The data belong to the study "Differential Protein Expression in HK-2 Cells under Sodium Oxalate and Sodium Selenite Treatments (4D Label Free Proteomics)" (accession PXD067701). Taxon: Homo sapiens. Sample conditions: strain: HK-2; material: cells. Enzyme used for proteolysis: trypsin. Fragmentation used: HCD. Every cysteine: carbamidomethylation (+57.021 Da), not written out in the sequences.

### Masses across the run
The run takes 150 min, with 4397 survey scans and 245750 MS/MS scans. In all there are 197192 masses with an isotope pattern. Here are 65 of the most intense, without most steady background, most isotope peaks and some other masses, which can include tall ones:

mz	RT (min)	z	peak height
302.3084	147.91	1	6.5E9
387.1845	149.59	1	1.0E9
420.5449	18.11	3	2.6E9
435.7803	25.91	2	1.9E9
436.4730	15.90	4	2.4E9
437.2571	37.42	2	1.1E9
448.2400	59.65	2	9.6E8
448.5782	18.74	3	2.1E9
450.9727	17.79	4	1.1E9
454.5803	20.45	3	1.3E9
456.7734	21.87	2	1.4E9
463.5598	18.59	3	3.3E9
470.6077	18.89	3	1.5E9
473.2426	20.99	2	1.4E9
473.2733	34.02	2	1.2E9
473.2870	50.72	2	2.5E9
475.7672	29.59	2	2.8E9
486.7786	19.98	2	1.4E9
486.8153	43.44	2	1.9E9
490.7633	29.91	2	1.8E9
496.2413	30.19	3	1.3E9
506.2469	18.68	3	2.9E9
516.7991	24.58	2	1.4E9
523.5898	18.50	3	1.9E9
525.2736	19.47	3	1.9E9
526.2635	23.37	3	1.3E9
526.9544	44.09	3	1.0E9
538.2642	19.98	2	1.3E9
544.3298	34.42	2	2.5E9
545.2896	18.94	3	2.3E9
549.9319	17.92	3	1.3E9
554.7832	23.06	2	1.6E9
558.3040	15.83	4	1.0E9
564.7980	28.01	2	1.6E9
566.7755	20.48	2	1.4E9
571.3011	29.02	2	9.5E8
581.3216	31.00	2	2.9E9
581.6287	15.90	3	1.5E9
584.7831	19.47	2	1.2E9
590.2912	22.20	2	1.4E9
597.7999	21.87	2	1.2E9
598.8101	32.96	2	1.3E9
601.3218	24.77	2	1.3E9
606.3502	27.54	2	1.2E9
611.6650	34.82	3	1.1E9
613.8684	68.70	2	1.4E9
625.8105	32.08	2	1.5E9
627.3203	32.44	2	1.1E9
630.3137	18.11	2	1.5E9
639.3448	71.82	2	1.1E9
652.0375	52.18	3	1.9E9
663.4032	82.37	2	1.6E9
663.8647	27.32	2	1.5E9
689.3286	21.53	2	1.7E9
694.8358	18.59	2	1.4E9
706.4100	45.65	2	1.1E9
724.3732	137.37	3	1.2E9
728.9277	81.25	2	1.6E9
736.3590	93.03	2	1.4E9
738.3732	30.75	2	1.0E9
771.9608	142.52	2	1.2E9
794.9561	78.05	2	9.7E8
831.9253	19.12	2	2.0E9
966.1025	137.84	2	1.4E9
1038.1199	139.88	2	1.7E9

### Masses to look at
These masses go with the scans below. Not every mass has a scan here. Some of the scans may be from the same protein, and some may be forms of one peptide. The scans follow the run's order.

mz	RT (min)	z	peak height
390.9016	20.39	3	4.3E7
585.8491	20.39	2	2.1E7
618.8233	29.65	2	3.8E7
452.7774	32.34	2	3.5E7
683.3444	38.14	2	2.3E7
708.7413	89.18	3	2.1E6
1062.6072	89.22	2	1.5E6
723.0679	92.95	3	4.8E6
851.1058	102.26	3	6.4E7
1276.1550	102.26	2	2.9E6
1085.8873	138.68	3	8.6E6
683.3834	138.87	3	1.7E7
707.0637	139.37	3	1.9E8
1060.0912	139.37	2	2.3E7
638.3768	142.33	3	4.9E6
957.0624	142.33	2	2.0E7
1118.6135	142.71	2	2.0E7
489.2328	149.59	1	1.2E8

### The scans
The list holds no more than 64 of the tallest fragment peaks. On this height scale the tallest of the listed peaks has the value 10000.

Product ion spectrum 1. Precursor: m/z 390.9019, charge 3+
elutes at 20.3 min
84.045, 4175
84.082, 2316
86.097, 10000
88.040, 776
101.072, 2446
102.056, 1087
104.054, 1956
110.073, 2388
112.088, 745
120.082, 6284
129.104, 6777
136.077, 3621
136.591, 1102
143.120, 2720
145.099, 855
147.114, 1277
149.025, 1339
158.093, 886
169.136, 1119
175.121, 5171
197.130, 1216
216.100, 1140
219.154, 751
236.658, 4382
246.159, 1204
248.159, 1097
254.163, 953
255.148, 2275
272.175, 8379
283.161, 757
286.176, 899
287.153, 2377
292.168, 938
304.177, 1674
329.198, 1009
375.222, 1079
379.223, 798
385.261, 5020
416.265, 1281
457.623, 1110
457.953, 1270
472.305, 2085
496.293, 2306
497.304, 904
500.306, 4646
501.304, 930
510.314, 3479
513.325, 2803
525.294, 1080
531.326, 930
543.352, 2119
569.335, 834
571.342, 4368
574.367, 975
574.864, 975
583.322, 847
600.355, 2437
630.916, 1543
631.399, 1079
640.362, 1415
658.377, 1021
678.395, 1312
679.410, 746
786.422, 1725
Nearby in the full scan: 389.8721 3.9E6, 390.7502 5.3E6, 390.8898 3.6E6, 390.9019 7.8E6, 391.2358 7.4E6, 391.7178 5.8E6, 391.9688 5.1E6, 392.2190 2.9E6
Identified fragments:
- 175.121: y1
- 272.175: y2
- 136.591: y2^2
- 385.261: y3
- 513.325: y4
- 600.355: y5
- 304.177: b2
- 500.306: b4
- 571.342: b5
- 286.176: b5^2
- 658.377: b6
- 158.093: y1-NH3
- 254.163: y2-H2O
- 255.148: y2-NH3
- 496.293: y4-NH3
- 583.322: y5-NH3
- 292.168: y5-NH3^2
- 287.153: b2-NH3
- 640.362: b6-H2O
- 472.305: a4
- 169.136: int PV-CO
- 197.130: int PV
- 216.100: int SQ
- 84.045: imm. Q-NH3
- 86.097: imm. L/I
- 101.072: imm. Q
- 112.088: imm. R-NH3
- 120.082: imm. F
Plausible peptides:
  FRPVASQLPR (prob. 0.99)
Source protein: Prohibitin 1 (PHB1, P35232)

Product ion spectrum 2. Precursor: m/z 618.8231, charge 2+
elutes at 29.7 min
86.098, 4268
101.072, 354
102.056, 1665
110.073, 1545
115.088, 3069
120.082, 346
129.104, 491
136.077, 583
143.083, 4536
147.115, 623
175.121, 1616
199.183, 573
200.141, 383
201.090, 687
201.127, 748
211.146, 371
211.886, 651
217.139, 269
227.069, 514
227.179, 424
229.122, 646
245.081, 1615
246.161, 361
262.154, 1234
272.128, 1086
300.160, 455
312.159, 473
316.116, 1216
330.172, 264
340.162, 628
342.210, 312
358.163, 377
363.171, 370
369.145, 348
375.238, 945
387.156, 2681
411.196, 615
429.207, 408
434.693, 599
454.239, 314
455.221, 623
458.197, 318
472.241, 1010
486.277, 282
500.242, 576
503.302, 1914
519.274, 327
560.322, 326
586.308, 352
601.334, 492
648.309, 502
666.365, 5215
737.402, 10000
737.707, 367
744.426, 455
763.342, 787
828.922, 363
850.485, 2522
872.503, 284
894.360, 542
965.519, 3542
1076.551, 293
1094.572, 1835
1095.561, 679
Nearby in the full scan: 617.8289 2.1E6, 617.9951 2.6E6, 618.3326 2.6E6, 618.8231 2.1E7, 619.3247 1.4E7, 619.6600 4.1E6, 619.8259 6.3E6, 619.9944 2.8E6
Identified fragments:
- 175.121: y1
- 262.154: y2
- 375.238: y3
- 503.302: y4
- 666.365: y5
- 737.402: y6
- 850.485: y7
- 965.519: y8
- 1094.572: y9
- 143.083: b2
- 272.128: b3
- 387.156: b4
- 500.242: b5
- 486.277: y4-NH3
- 1076.551: y9-H2O
- 369.145: b4-H2O
- 115.088: a2
- 201.090: int AE
- 201.127: int LS
- 227.069: int ED-H2O
- 229.122: int DI
- 245.081: int ED
- 300.160: int DIA
- 316.116: int AED
- 358.163: int EDI
- 363.171: int AYQ
- 86.098: imm. L/I
- 101.072: imm. Q
- 102.056: imm. E
- 136.077: imm. Y
Plausible peptides:
  AAEDIAYQLSR (prob. 0.99)
Source protein: Prohibitin 1 (PHB1, P35232)

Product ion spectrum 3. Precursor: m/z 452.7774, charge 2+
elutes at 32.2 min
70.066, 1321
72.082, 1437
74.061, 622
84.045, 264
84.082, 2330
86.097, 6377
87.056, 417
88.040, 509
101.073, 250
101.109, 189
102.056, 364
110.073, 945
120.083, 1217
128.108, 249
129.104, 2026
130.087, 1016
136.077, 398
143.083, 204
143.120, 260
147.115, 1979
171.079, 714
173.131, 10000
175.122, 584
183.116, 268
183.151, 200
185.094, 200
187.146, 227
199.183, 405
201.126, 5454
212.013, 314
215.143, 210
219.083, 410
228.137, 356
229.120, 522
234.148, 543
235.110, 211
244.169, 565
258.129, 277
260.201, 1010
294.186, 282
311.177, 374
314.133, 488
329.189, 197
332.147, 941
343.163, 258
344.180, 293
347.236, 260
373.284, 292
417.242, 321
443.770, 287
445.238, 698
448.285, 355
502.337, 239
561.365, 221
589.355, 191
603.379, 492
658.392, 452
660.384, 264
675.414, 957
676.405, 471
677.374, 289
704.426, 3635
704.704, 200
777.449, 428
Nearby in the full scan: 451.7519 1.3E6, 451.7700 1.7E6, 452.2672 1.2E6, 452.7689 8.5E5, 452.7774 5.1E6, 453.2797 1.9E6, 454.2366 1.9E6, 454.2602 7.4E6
Identified fragments:
- 147.115: y1
- 260.201: y2
- 373.284: y3
- 603.379: y5
- 704.426: y6
- 201.126: b2
- 129.104: y1-H2O
- 130.087: y1-NH3
- 183.116: b2-H2O
- 173.131: a2
- 443.770: precursor-H2O^2
- 187.146: int IT-CO
- 215.143: int IT
- 332.147: int TTE
- 445.238: int ITTE
- 74.061: imm. T
- 84.045: imm. E-H2O
- 84.082: imm. K-NH3
- 86.097: imm. L/I
- 101.109: imm. K
- 102.056: imm. E
Plausible peptides:
  SITTEILK (prob. 0.98)
Source protein: Prohibitin 1 (PHB1, P35232)

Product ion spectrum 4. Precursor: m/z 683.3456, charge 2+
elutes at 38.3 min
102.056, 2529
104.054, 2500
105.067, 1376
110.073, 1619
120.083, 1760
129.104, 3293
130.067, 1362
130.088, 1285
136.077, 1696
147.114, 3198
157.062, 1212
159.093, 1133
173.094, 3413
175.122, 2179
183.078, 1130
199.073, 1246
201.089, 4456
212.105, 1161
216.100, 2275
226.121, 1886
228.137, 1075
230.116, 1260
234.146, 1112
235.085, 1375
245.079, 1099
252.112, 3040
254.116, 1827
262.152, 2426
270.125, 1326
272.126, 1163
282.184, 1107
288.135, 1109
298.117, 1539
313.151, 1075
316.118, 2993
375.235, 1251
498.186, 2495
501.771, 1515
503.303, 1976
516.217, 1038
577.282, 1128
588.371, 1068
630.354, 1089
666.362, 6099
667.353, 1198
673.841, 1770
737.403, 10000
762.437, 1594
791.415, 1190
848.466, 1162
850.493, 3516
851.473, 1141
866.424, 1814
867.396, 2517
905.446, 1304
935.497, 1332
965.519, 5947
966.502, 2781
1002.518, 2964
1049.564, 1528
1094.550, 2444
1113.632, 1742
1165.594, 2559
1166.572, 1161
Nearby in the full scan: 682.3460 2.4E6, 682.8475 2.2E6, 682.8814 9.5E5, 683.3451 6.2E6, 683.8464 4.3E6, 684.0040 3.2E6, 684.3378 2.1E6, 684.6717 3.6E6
Compared with scan 2, the neutral mass is about 129.05 Da heavier. Shared peaks include that scan's y2, y3, y4, y5, y6, y7, y8 and y9. Moved by the same mass: scan 2's b2 to 272.126 (b3 here).
Identified fragments:
- 175.122: y1
- 262.152: y2
- 375.235: y3
- 503.303: y4
- 666.362: y5
- 737.403: y6
- 850.493: y7
- 965.519: y8
- 1094.550: y9
- 1165.594: y10
- 201.089: b2
- 272.126: b3
- 183.078: b2-H2O
- 254.116: b3-H2O
- 498.186: b5-H2O
- 102.056: a1
- 173.094: a2
- 245.079: int ED
- 316.118: int AED
- 136.077: imm. Y
Plausible peptides:
  EAAEDIAYQLSR (prob. 0.99)
Source protein: Prohibitin 1 (PHB1, P35232)

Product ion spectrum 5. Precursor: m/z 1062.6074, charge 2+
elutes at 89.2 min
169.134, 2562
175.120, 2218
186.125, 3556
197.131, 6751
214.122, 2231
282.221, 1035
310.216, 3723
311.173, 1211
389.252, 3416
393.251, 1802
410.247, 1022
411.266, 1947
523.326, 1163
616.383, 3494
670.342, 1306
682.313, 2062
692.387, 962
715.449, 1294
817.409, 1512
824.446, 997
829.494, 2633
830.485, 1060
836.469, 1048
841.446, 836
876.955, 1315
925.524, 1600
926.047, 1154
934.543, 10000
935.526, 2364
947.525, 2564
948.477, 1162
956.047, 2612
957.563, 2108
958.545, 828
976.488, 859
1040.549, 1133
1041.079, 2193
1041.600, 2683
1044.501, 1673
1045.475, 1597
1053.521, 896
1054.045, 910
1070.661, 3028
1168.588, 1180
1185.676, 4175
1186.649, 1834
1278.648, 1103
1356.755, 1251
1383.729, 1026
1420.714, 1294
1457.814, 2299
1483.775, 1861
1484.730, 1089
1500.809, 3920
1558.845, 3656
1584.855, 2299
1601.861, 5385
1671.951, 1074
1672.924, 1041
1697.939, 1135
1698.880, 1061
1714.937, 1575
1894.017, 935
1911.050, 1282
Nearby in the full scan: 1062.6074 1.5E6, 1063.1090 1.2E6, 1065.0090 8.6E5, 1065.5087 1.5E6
Identified fragments:
- 175.120: y1
- 389.252: y3
- 616.383: y5
- 715.449: y6
- 829.494: y7
- 957.563: y8
- 1185.676: y10
- 1356.755: y11
- 1500.809: y13
- 1601.861: y14
- 1714.937: y15
- 1911.050: y17
- 956.047: y17^2
- 214.122: b2
- 311.173: b3
- 410.247: b4
- 523.326: b5
- 1483.775: y13-NH3
- 1584.855: y14-NH3
- 1697.939: y15-NH3
- 1894.017: y17-NH3
- 947.525: y17-NH3^2
- 1278.648: b12-NH3
- 186.125: a2
- 169.134: int VP-CO
- 197.131: int VP
- 310.216: int PVI
Plausible peptides:
  NVPVITGSK(+43.01)DLQNVNITLR (prob. 0.90)
Source protein: Prohibitin 1 (PHB1, P35232)

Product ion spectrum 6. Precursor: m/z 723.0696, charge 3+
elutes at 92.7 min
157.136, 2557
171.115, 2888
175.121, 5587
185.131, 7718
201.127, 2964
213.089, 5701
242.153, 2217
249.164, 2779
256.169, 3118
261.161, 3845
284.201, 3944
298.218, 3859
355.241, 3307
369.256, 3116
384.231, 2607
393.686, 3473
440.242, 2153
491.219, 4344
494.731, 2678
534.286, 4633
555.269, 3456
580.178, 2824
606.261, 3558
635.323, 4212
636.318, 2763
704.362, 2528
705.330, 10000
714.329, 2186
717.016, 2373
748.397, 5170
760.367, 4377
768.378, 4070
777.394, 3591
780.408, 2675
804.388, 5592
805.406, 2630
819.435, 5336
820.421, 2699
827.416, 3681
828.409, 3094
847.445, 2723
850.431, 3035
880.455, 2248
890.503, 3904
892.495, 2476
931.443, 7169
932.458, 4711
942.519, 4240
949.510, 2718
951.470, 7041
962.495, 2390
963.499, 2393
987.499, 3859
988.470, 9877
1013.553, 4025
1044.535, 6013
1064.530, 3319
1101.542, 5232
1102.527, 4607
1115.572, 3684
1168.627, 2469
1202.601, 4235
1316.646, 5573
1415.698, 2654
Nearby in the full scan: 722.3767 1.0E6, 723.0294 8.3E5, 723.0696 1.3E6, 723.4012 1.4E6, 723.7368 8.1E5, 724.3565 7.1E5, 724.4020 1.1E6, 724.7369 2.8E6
Identified fragments:
- 175.121: y1
- 440.242: y4
- 555.269: y5
- 768.378: y7
- 931.443: y8
- 1044.535: y9
- 1115.572: y10
- 1202.601: y11
- 1316.646: y12
- 1415.698: y13
- 850.431: y17^2
- 185.131: b2
- 298.218: b3
- 369.256: b4
- 636.318: y6-H2O
- 777.394: y15-H2O^2
- 157.136: a2
- 242.153: int AVA
- 256.169: int ALA
- 284.201: int LAV
Plausible peptides:
  LALAVAGGVVNSALYNVDAGHR (prob. 0.99)
Source protein: Prohibitin 1 (PHB1, P35232)

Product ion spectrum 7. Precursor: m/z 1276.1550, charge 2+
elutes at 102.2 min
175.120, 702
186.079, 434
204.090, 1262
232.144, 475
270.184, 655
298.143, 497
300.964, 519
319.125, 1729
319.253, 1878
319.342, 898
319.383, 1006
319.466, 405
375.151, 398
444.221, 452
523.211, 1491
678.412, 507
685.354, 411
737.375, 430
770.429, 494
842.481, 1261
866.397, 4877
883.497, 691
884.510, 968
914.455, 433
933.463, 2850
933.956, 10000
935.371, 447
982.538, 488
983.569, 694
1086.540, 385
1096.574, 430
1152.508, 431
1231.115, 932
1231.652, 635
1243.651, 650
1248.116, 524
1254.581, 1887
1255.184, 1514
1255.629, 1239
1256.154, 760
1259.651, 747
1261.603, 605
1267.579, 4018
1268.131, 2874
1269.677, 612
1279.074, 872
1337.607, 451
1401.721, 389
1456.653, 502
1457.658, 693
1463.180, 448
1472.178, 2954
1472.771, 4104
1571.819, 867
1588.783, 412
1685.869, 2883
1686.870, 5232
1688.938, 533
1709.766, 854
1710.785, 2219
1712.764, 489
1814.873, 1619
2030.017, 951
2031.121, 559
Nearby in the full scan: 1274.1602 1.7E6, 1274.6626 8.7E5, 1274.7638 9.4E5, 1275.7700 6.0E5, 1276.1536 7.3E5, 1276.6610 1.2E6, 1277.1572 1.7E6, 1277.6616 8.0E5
Identified fragments:
- 175.120: y1
- 232.144: y2
- 523.211: y4
- 866.397: y7
- 1456.653: y13
- 1709.766: y16
- 933.463: y17^2
- 270.184: b3
- 842.481: b8
- 1685.869: b17
- 375.151: y3-NH3
- 1457.658: y13 13C
- 1686.870: b17 13C
Plausible peptides:
  GVILTSDRPGVFSAGLDLTEMCGR (prob. 0.90)
Source protein: Enoyl-CoA delta isomerase 1, mitochondrial (ECI1, P42126)

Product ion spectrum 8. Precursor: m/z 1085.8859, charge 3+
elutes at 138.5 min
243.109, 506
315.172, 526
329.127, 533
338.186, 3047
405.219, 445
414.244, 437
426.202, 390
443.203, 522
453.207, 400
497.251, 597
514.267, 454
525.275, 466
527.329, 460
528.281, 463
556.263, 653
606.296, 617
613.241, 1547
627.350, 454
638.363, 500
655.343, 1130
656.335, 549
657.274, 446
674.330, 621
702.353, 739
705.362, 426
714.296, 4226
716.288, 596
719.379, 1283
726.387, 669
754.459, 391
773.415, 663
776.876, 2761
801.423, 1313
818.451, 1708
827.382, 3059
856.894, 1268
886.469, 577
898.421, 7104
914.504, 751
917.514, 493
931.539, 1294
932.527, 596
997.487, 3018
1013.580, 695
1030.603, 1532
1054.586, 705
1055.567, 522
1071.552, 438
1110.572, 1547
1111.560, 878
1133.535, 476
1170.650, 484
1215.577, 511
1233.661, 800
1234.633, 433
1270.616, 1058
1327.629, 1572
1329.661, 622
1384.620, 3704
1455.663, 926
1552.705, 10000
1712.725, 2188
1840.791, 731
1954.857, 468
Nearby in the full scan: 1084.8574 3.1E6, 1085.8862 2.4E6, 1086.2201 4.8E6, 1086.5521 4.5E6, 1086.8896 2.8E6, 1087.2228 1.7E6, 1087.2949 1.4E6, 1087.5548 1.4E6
Identified fragments:
- 338.186: y2
- 453.207: y3
- 613.241: y4
- 714.296: y5
- 827.382: y6
- 898.421: y7
- 997.487: y8
- 1110.572: y9
- 1270.616: y10
- 1327.629: y11
- 776.876: y14^2
- 856.894: y15^2
- 1954.857: y18
- 405.219: b3
- 606.296: b5
- 719.379: b6
- 818.451: b7
- 931.539: b8
- 1030.603: b9
- 702.353: b6-NH3
- 801.423: b7-NH3
- 914.504: b8-NH3
- 1013.580: b9-NH3
- 1170.650: b11-H2O
- 243.109: int NGA
- 315.172: int SNL
- 556.263: int PAGGCL
Plausible peptides:
  LYQSNLVLVSAINGACPAGGCLVALTCDYR (prob. 0.99)
Source protein: Enoyl-CoA delta isomerase 1, mitochondrial (ECI1, P42126)

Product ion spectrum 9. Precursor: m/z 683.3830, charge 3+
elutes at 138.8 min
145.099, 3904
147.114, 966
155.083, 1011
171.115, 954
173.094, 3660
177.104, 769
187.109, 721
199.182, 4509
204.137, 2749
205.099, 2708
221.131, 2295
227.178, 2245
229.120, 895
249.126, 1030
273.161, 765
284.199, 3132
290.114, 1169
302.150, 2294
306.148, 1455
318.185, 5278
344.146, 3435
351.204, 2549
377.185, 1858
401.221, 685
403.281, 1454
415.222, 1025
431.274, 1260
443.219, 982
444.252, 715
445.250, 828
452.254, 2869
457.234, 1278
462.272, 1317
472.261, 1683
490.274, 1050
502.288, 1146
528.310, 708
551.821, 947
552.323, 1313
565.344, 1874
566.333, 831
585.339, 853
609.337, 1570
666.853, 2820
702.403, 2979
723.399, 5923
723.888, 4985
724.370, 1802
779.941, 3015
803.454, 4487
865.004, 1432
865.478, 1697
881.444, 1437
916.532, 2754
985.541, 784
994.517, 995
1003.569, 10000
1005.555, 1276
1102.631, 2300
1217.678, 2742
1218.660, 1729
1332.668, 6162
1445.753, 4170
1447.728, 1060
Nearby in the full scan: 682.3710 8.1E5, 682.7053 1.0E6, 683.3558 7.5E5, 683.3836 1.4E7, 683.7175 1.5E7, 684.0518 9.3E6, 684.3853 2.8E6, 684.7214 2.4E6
Identified fragments:
- 147.114: y1
- 204.137: y2
- 351.204: y3
- 452.254: y4
- 565.344: y5
- 702.403: y6
- 803.454: y7
- 916.532: y8
- 1003.569: y9
- 502.288: y9^2
- 1102.631: y10
- 551.821: y10^2
- 1217.678: y11
- 609.337: y11^2
- 1332.668: y12
- 666.853: y12^2
- 1445.753: y13
- 723.399: y13^2
- 779.941: y14^2
- 865.004: y16^2
- 173.094: b2
- 377.185: b4
- 490.274: b5
- 187.109: y2-NH3
- 985.541: y9-H2O
- 155.083: b2-H2O
- 302.150: b3-H2O
- 472.261: b5-H2O
- 585.339: b6-H2O
- 145.099: a2
- 171.115: int GL
- 177.104: int FG-CO
- 199.182: int LI-CO
- 205.099: int FG
- 221.131: int TF-CO
- 227.178: int LI
- 229.120: int LD
- 249.126: int TF
- 284.199: int GLI
- 306.148: int TFG
- 318.185: int FGL
- 415.222: int DVSL
- 443.219: int LDDV
- 457.234: int ILDD
Plausible peptides:
  ATFGLILDDVSLTHLTFGK (prob. 0.99)
Source protein: Prohibitin 1 (PHB1, P35232)

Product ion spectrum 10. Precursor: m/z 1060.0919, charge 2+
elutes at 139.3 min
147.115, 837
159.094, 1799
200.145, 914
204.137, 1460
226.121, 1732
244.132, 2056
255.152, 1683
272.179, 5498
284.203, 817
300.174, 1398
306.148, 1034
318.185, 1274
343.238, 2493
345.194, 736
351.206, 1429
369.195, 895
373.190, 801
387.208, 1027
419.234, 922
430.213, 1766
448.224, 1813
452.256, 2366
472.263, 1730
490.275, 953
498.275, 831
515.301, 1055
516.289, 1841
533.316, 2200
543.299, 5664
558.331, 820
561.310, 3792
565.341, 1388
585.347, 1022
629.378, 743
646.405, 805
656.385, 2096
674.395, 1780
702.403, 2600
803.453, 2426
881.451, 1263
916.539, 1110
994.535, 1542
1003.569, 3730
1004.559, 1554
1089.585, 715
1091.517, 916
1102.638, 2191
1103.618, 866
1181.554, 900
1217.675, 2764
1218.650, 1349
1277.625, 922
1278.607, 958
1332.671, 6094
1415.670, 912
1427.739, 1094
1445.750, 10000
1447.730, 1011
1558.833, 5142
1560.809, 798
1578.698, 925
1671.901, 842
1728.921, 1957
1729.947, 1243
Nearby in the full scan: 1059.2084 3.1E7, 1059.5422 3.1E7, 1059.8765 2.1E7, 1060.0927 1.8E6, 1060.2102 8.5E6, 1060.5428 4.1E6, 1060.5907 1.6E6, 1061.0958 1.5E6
Against scan 9, this peptide measures about 71.04 Da heavier. The peaks in common include that scan's y4, y5, y6, y7, y8, y9, y10 and y11. Moved by the same mass: scan 9's b2 to 244.132 (b3 here), b4 to 448.224 (b5 here), b5 to 561.310 (b6 here).
Identified fragments:
- 147.115: y1
- 204.137: y2
- 351.206: y3
- 452.256: y4
- 565.341: y5
- 702.403: y6
- 803.453: y7
- 916.539: y8
- 1003.569: y9
- 1102.638: y10
- 1217.675: y11
- 244.132: b3
- 448.224: b5
- 561.310: b6
- 674.395: b7
- 226.121: b3-H2O
- 373.190: b4-H2O
- 430.213: b5-H2O
- 543.299: b6-H2O
- 656.385: b7-H2O
- 533.316: a6
- 306.148: int TFG
- 318.185: int FGL
- 419.234: int TFGL
Plausible peptides:
  AATFGLILDDVSLTHLTFGK (prob. 0.99)
Source protein: Prohibitin 1 (PHB1, P35232)
Further peaks fit a co-eluting peptide: WISLNTVALVTDNAVYHWSMEGESQPVK/3 at m/z 1058.87, with b2 300.174, y3 343.238, b3 387.208, y5 558.331, y10 1091.517

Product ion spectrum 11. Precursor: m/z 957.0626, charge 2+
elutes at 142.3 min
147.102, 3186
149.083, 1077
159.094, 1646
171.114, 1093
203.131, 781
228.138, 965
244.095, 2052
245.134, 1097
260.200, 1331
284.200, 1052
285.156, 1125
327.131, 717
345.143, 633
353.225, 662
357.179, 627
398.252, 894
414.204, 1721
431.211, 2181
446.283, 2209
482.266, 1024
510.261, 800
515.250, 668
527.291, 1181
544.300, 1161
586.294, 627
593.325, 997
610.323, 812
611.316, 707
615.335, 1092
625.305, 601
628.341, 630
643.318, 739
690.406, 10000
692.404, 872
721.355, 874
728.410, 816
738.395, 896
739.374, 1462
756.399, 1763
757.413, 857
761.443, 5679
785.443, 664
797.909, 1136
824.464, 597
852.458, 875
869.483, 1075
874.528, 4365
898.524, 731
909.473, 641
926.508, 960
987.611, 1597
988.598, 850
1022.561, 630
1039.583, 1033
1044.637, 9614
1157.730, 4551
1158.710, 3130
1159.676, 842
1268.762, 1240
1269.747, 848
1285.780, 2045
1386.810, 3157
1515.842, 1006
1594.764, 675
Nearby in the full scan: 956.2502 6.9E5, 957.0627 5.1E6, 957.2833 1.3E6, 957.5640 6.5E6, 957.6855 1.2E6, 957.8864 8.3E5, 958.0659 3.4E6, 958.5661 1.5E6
Identified fragments:
- 260.200: y2
- 446.283: y3
- 690.406: y5
- 761.443: y6
- 874.528: y7
- 987.611: y8
- 1044.637: y9
- 1157.730: y10
- 1285.780: y11
- 1386.810: y12
- 171.114: b2
- 284.200: b3
- 398.252: b4
- 527.291: b5
- 628.341: b6
- 756.399: b7
- 869.483: b8
- 926.508: b9
- 1039.583: b10
- 1268.762: y11-NH3
- 510.261: b5-NH3
- 610.323: b6-H2O
- 611.316: b6-NH3
- 738.395: b7-H2O
- 739.374: b7-NH3
- 852.458: b8-NH3
- 909.473: b9-NH3
- 1022.561: b10-NH3
- 228.138: int LN
- 244.095: int NE
- 245.134: int PF
- 345.143: int NET
- 357.179: int LNE
- 414.204: int GLNE
- 431.211: int PFW
- 544.300: int PFWL
- 159.094: imm. W
Plausible peptides:
  IGLNETQLGIIAPFWLK (prob. 0.99)
Source protein: Enoyl-CoA delta isomerase 1, mitochondrial (ECI1, P42126)

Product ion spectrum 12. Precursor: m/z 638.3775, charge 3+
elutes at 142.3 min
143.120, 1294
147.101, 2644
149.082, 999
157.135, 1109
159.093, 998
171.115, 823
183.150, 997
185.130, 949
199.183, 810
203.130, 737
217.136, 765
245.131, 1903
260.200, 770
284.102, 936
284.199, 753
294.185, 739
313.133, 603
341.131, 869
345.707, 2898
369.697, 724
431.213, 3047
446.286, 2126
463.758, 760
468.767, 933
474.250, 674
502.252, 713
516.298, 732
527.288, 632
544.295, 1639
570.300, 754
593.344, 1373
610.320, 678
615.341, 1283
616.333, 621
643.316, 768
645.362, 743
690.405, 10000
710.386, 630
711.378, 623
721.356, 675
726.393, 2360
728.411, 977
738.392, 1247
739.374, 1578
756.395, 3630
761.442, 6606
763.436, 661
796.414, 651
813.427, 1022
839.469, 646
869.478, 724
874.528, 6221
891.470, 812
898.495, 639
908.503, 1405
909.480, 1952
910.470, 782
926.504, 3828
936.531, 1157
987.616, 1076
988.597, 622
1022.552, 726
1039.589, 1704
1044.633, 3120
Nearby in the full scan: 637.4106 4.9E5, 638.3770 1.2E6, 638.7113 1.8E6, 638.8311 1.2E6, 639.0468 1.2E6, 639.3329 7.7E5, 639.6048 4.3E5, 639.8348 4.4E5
The same neutral mass as scan 11, at another charge and at about the same time. Recurring here: scan 11's b10, y2, y3, y5, y6, y7, y8 and y9.
Identified fragments:
- 260.200: y2
- 446.286: y3
- 593.344: y4
- 690.405: y5
- 345.707: y5^2
- 761.442: y6
- 874.528: y7
- 987.616: y8
- 1044.633: y9
- 171.115: b2
- 284.199: b3
- 527.288: b5
- 756.395: b7
- 869.478: b8
- 926.504: b9
- 1039.589: b10
- 610.320: b6-H2O
- 738.392: b7-H2O
- 739.374: b7-NH3
- 908.503: b9-H2O
- 909.480: b9-NH3
- 1022.552: b10-NH3
- 143.120: a2
- 157.135: int IA-CO
- 185.130: int IA
- 217.136: int PF-CO
- 245.131: int PF
- 431.213: int PFW
- 502.252: int APFW
- 544.295: int PFWL
- 159.093: imm. W
Plausible peptides:
  IGLNETQLGIIAPFWLK (prob. 0.99)
Source protein: Enoyl-CoA delta isomerase 1, mitochondrial (ECI1, P42126)

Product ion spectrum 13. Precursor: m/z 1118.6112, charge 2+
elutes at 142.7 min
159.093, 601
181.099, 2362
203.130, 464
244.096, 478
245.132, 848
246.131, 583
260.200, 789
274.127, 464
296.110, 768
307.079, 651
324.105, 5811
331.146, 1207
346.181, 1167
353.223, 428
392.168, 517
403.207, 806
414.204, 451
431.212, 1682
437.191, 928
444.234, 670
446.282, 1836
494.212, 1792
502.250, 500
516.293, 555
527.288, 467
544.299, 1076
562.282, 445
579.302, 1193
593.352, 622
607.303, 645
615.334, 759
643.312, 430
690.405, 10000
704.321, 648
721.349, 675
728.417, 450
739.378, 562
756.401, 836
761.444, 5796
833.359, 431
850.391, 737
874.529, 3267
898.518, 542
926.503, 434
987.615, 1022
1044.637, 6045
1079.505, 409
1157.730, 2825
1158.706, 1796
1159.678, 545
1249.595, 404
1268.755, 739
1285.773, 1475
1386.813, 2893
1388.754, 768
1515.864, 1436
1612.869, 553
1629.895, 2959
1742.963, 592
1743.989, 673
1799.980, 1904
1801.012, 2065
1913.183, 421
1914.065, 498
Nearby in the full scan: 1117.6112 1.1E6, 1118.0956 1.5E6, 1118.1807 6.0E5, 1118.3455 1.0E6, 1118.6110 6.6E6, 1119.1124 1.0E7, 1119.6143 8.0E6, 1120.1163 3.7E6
Relative to scan 12, the neutral mass is about 323.10 Da heavier. The peaks in common include that scan's y2, y3, y4, y5, y6, y7, y8 and y9. Moved by the same mass: that scan's b2 to 494.212 (b4 here), b3 to 607.303 (b5 here), b5 to 850.391 (b7 here), b7 to 1079.505 (b9 here), b9 to 1249.595 (b11 here).
Identified fragments:
- 260.200: y2
- 446.282: y3
- 593.352: y4
- 690.405: y5
- 761.444: y6
- 874.529: y7
- 987.615: y8
- 1044.637: y9
- 1157.730: y10
- 1285.773: y11
- 1386.813: y12
- 1515.864: y13
- 324.105: b2
- 437.191: b3
- 494.212: b4
- 607.303: b5
- 721.349: b6
- 850.391: b7
- 1079.505: b9
- 1249.595: b11
- 1268.755: y11-NH3
- 704.321: b6-NH3
- 833.359: b7-NH3
- 296.110: a2
- 579.302: a5
- 244.096: int NE
- 245.132: int PF
- 246.131: int CI-CO
- 274.127: int CI
- 331.146: int CIG
- 414.204: int GLNE
- 431.212: int PFW
- 444.234: int CIGL
- 502.250: int APFW
- 544.299: int PFWL
- 159.093: imm. W
Plausible peptides:
  YCIGLNETQLGIIAPFWLK (prob. 0.99)
Source protein: Enoyl-CoA delta isomerase 1, mitochondrial (ECI1, P42126)

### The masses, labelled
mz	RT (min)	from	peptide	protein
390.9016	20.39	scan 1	FRPVASQLPR	PHB1
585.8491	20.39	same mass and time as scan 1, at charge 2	FRPVASQLPR	PHB1
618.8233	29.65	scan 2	AAEDIAYQLSR	PHB1
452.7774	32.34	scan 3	SITTEILK	PHB1
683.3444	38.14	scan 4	EAAEDIAYQLSR	PHB1
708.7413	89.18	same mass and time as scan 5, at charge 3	NVPVITGSK(+43.01)DLQNVNITLR	PHB1
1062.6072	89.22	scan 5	NVPVITGSK(+43.01)DLQNVNITLR	PHB1
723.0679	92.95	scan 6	LALAVAGGVVNSALYNVDAGHR	PHB1
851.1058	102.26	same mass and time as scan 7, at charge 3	GVILTSDRPGVFSAGLDLTEMCGR	ECI1
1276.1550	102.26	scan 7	GVILTSDRPGVFSAGLDLTEMCGR	ECI1
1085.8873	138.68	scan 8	LYQSNLVLVSAINGACPAGGCLVALTCDYR	ECI1
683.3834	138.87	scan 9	ATFGLILDDVSLTHLTFGK	PHB1
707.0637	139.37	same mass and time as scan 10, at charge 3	AATFGLILDDVSLTHLTFGK	PHB1
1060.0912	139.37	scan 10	AATFGLILDDVSLTHLTFGK	PHB1
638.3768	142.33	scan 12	IGLNETQLGIIAPFWLK	ECI1
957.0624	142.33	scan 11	IGLNETQLGIIAPFWLK	ECI1
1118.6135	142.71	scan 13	YCIGLNETQLGIIAPFWLK	ECI1
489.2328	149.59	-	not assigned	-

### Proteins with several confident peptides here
- Scans 1, 2, 3, 4, 5, 6, 9 and 10: 8 peptides of Prohibitin 1 (PHB1, P35232). These scans cover residues 14-35, 75-93, 96-105, 121-128, 158-177 and 242-253 of its 272 residues.
- Scans 7, 8, 11, 12 and 13: 4 peptides of Enoyl-CoA delta isomerase 1, mitochondrial (ECI1, P42126). These scans cover residues 93-116, 135-164 and 172-190 of its 302 residues.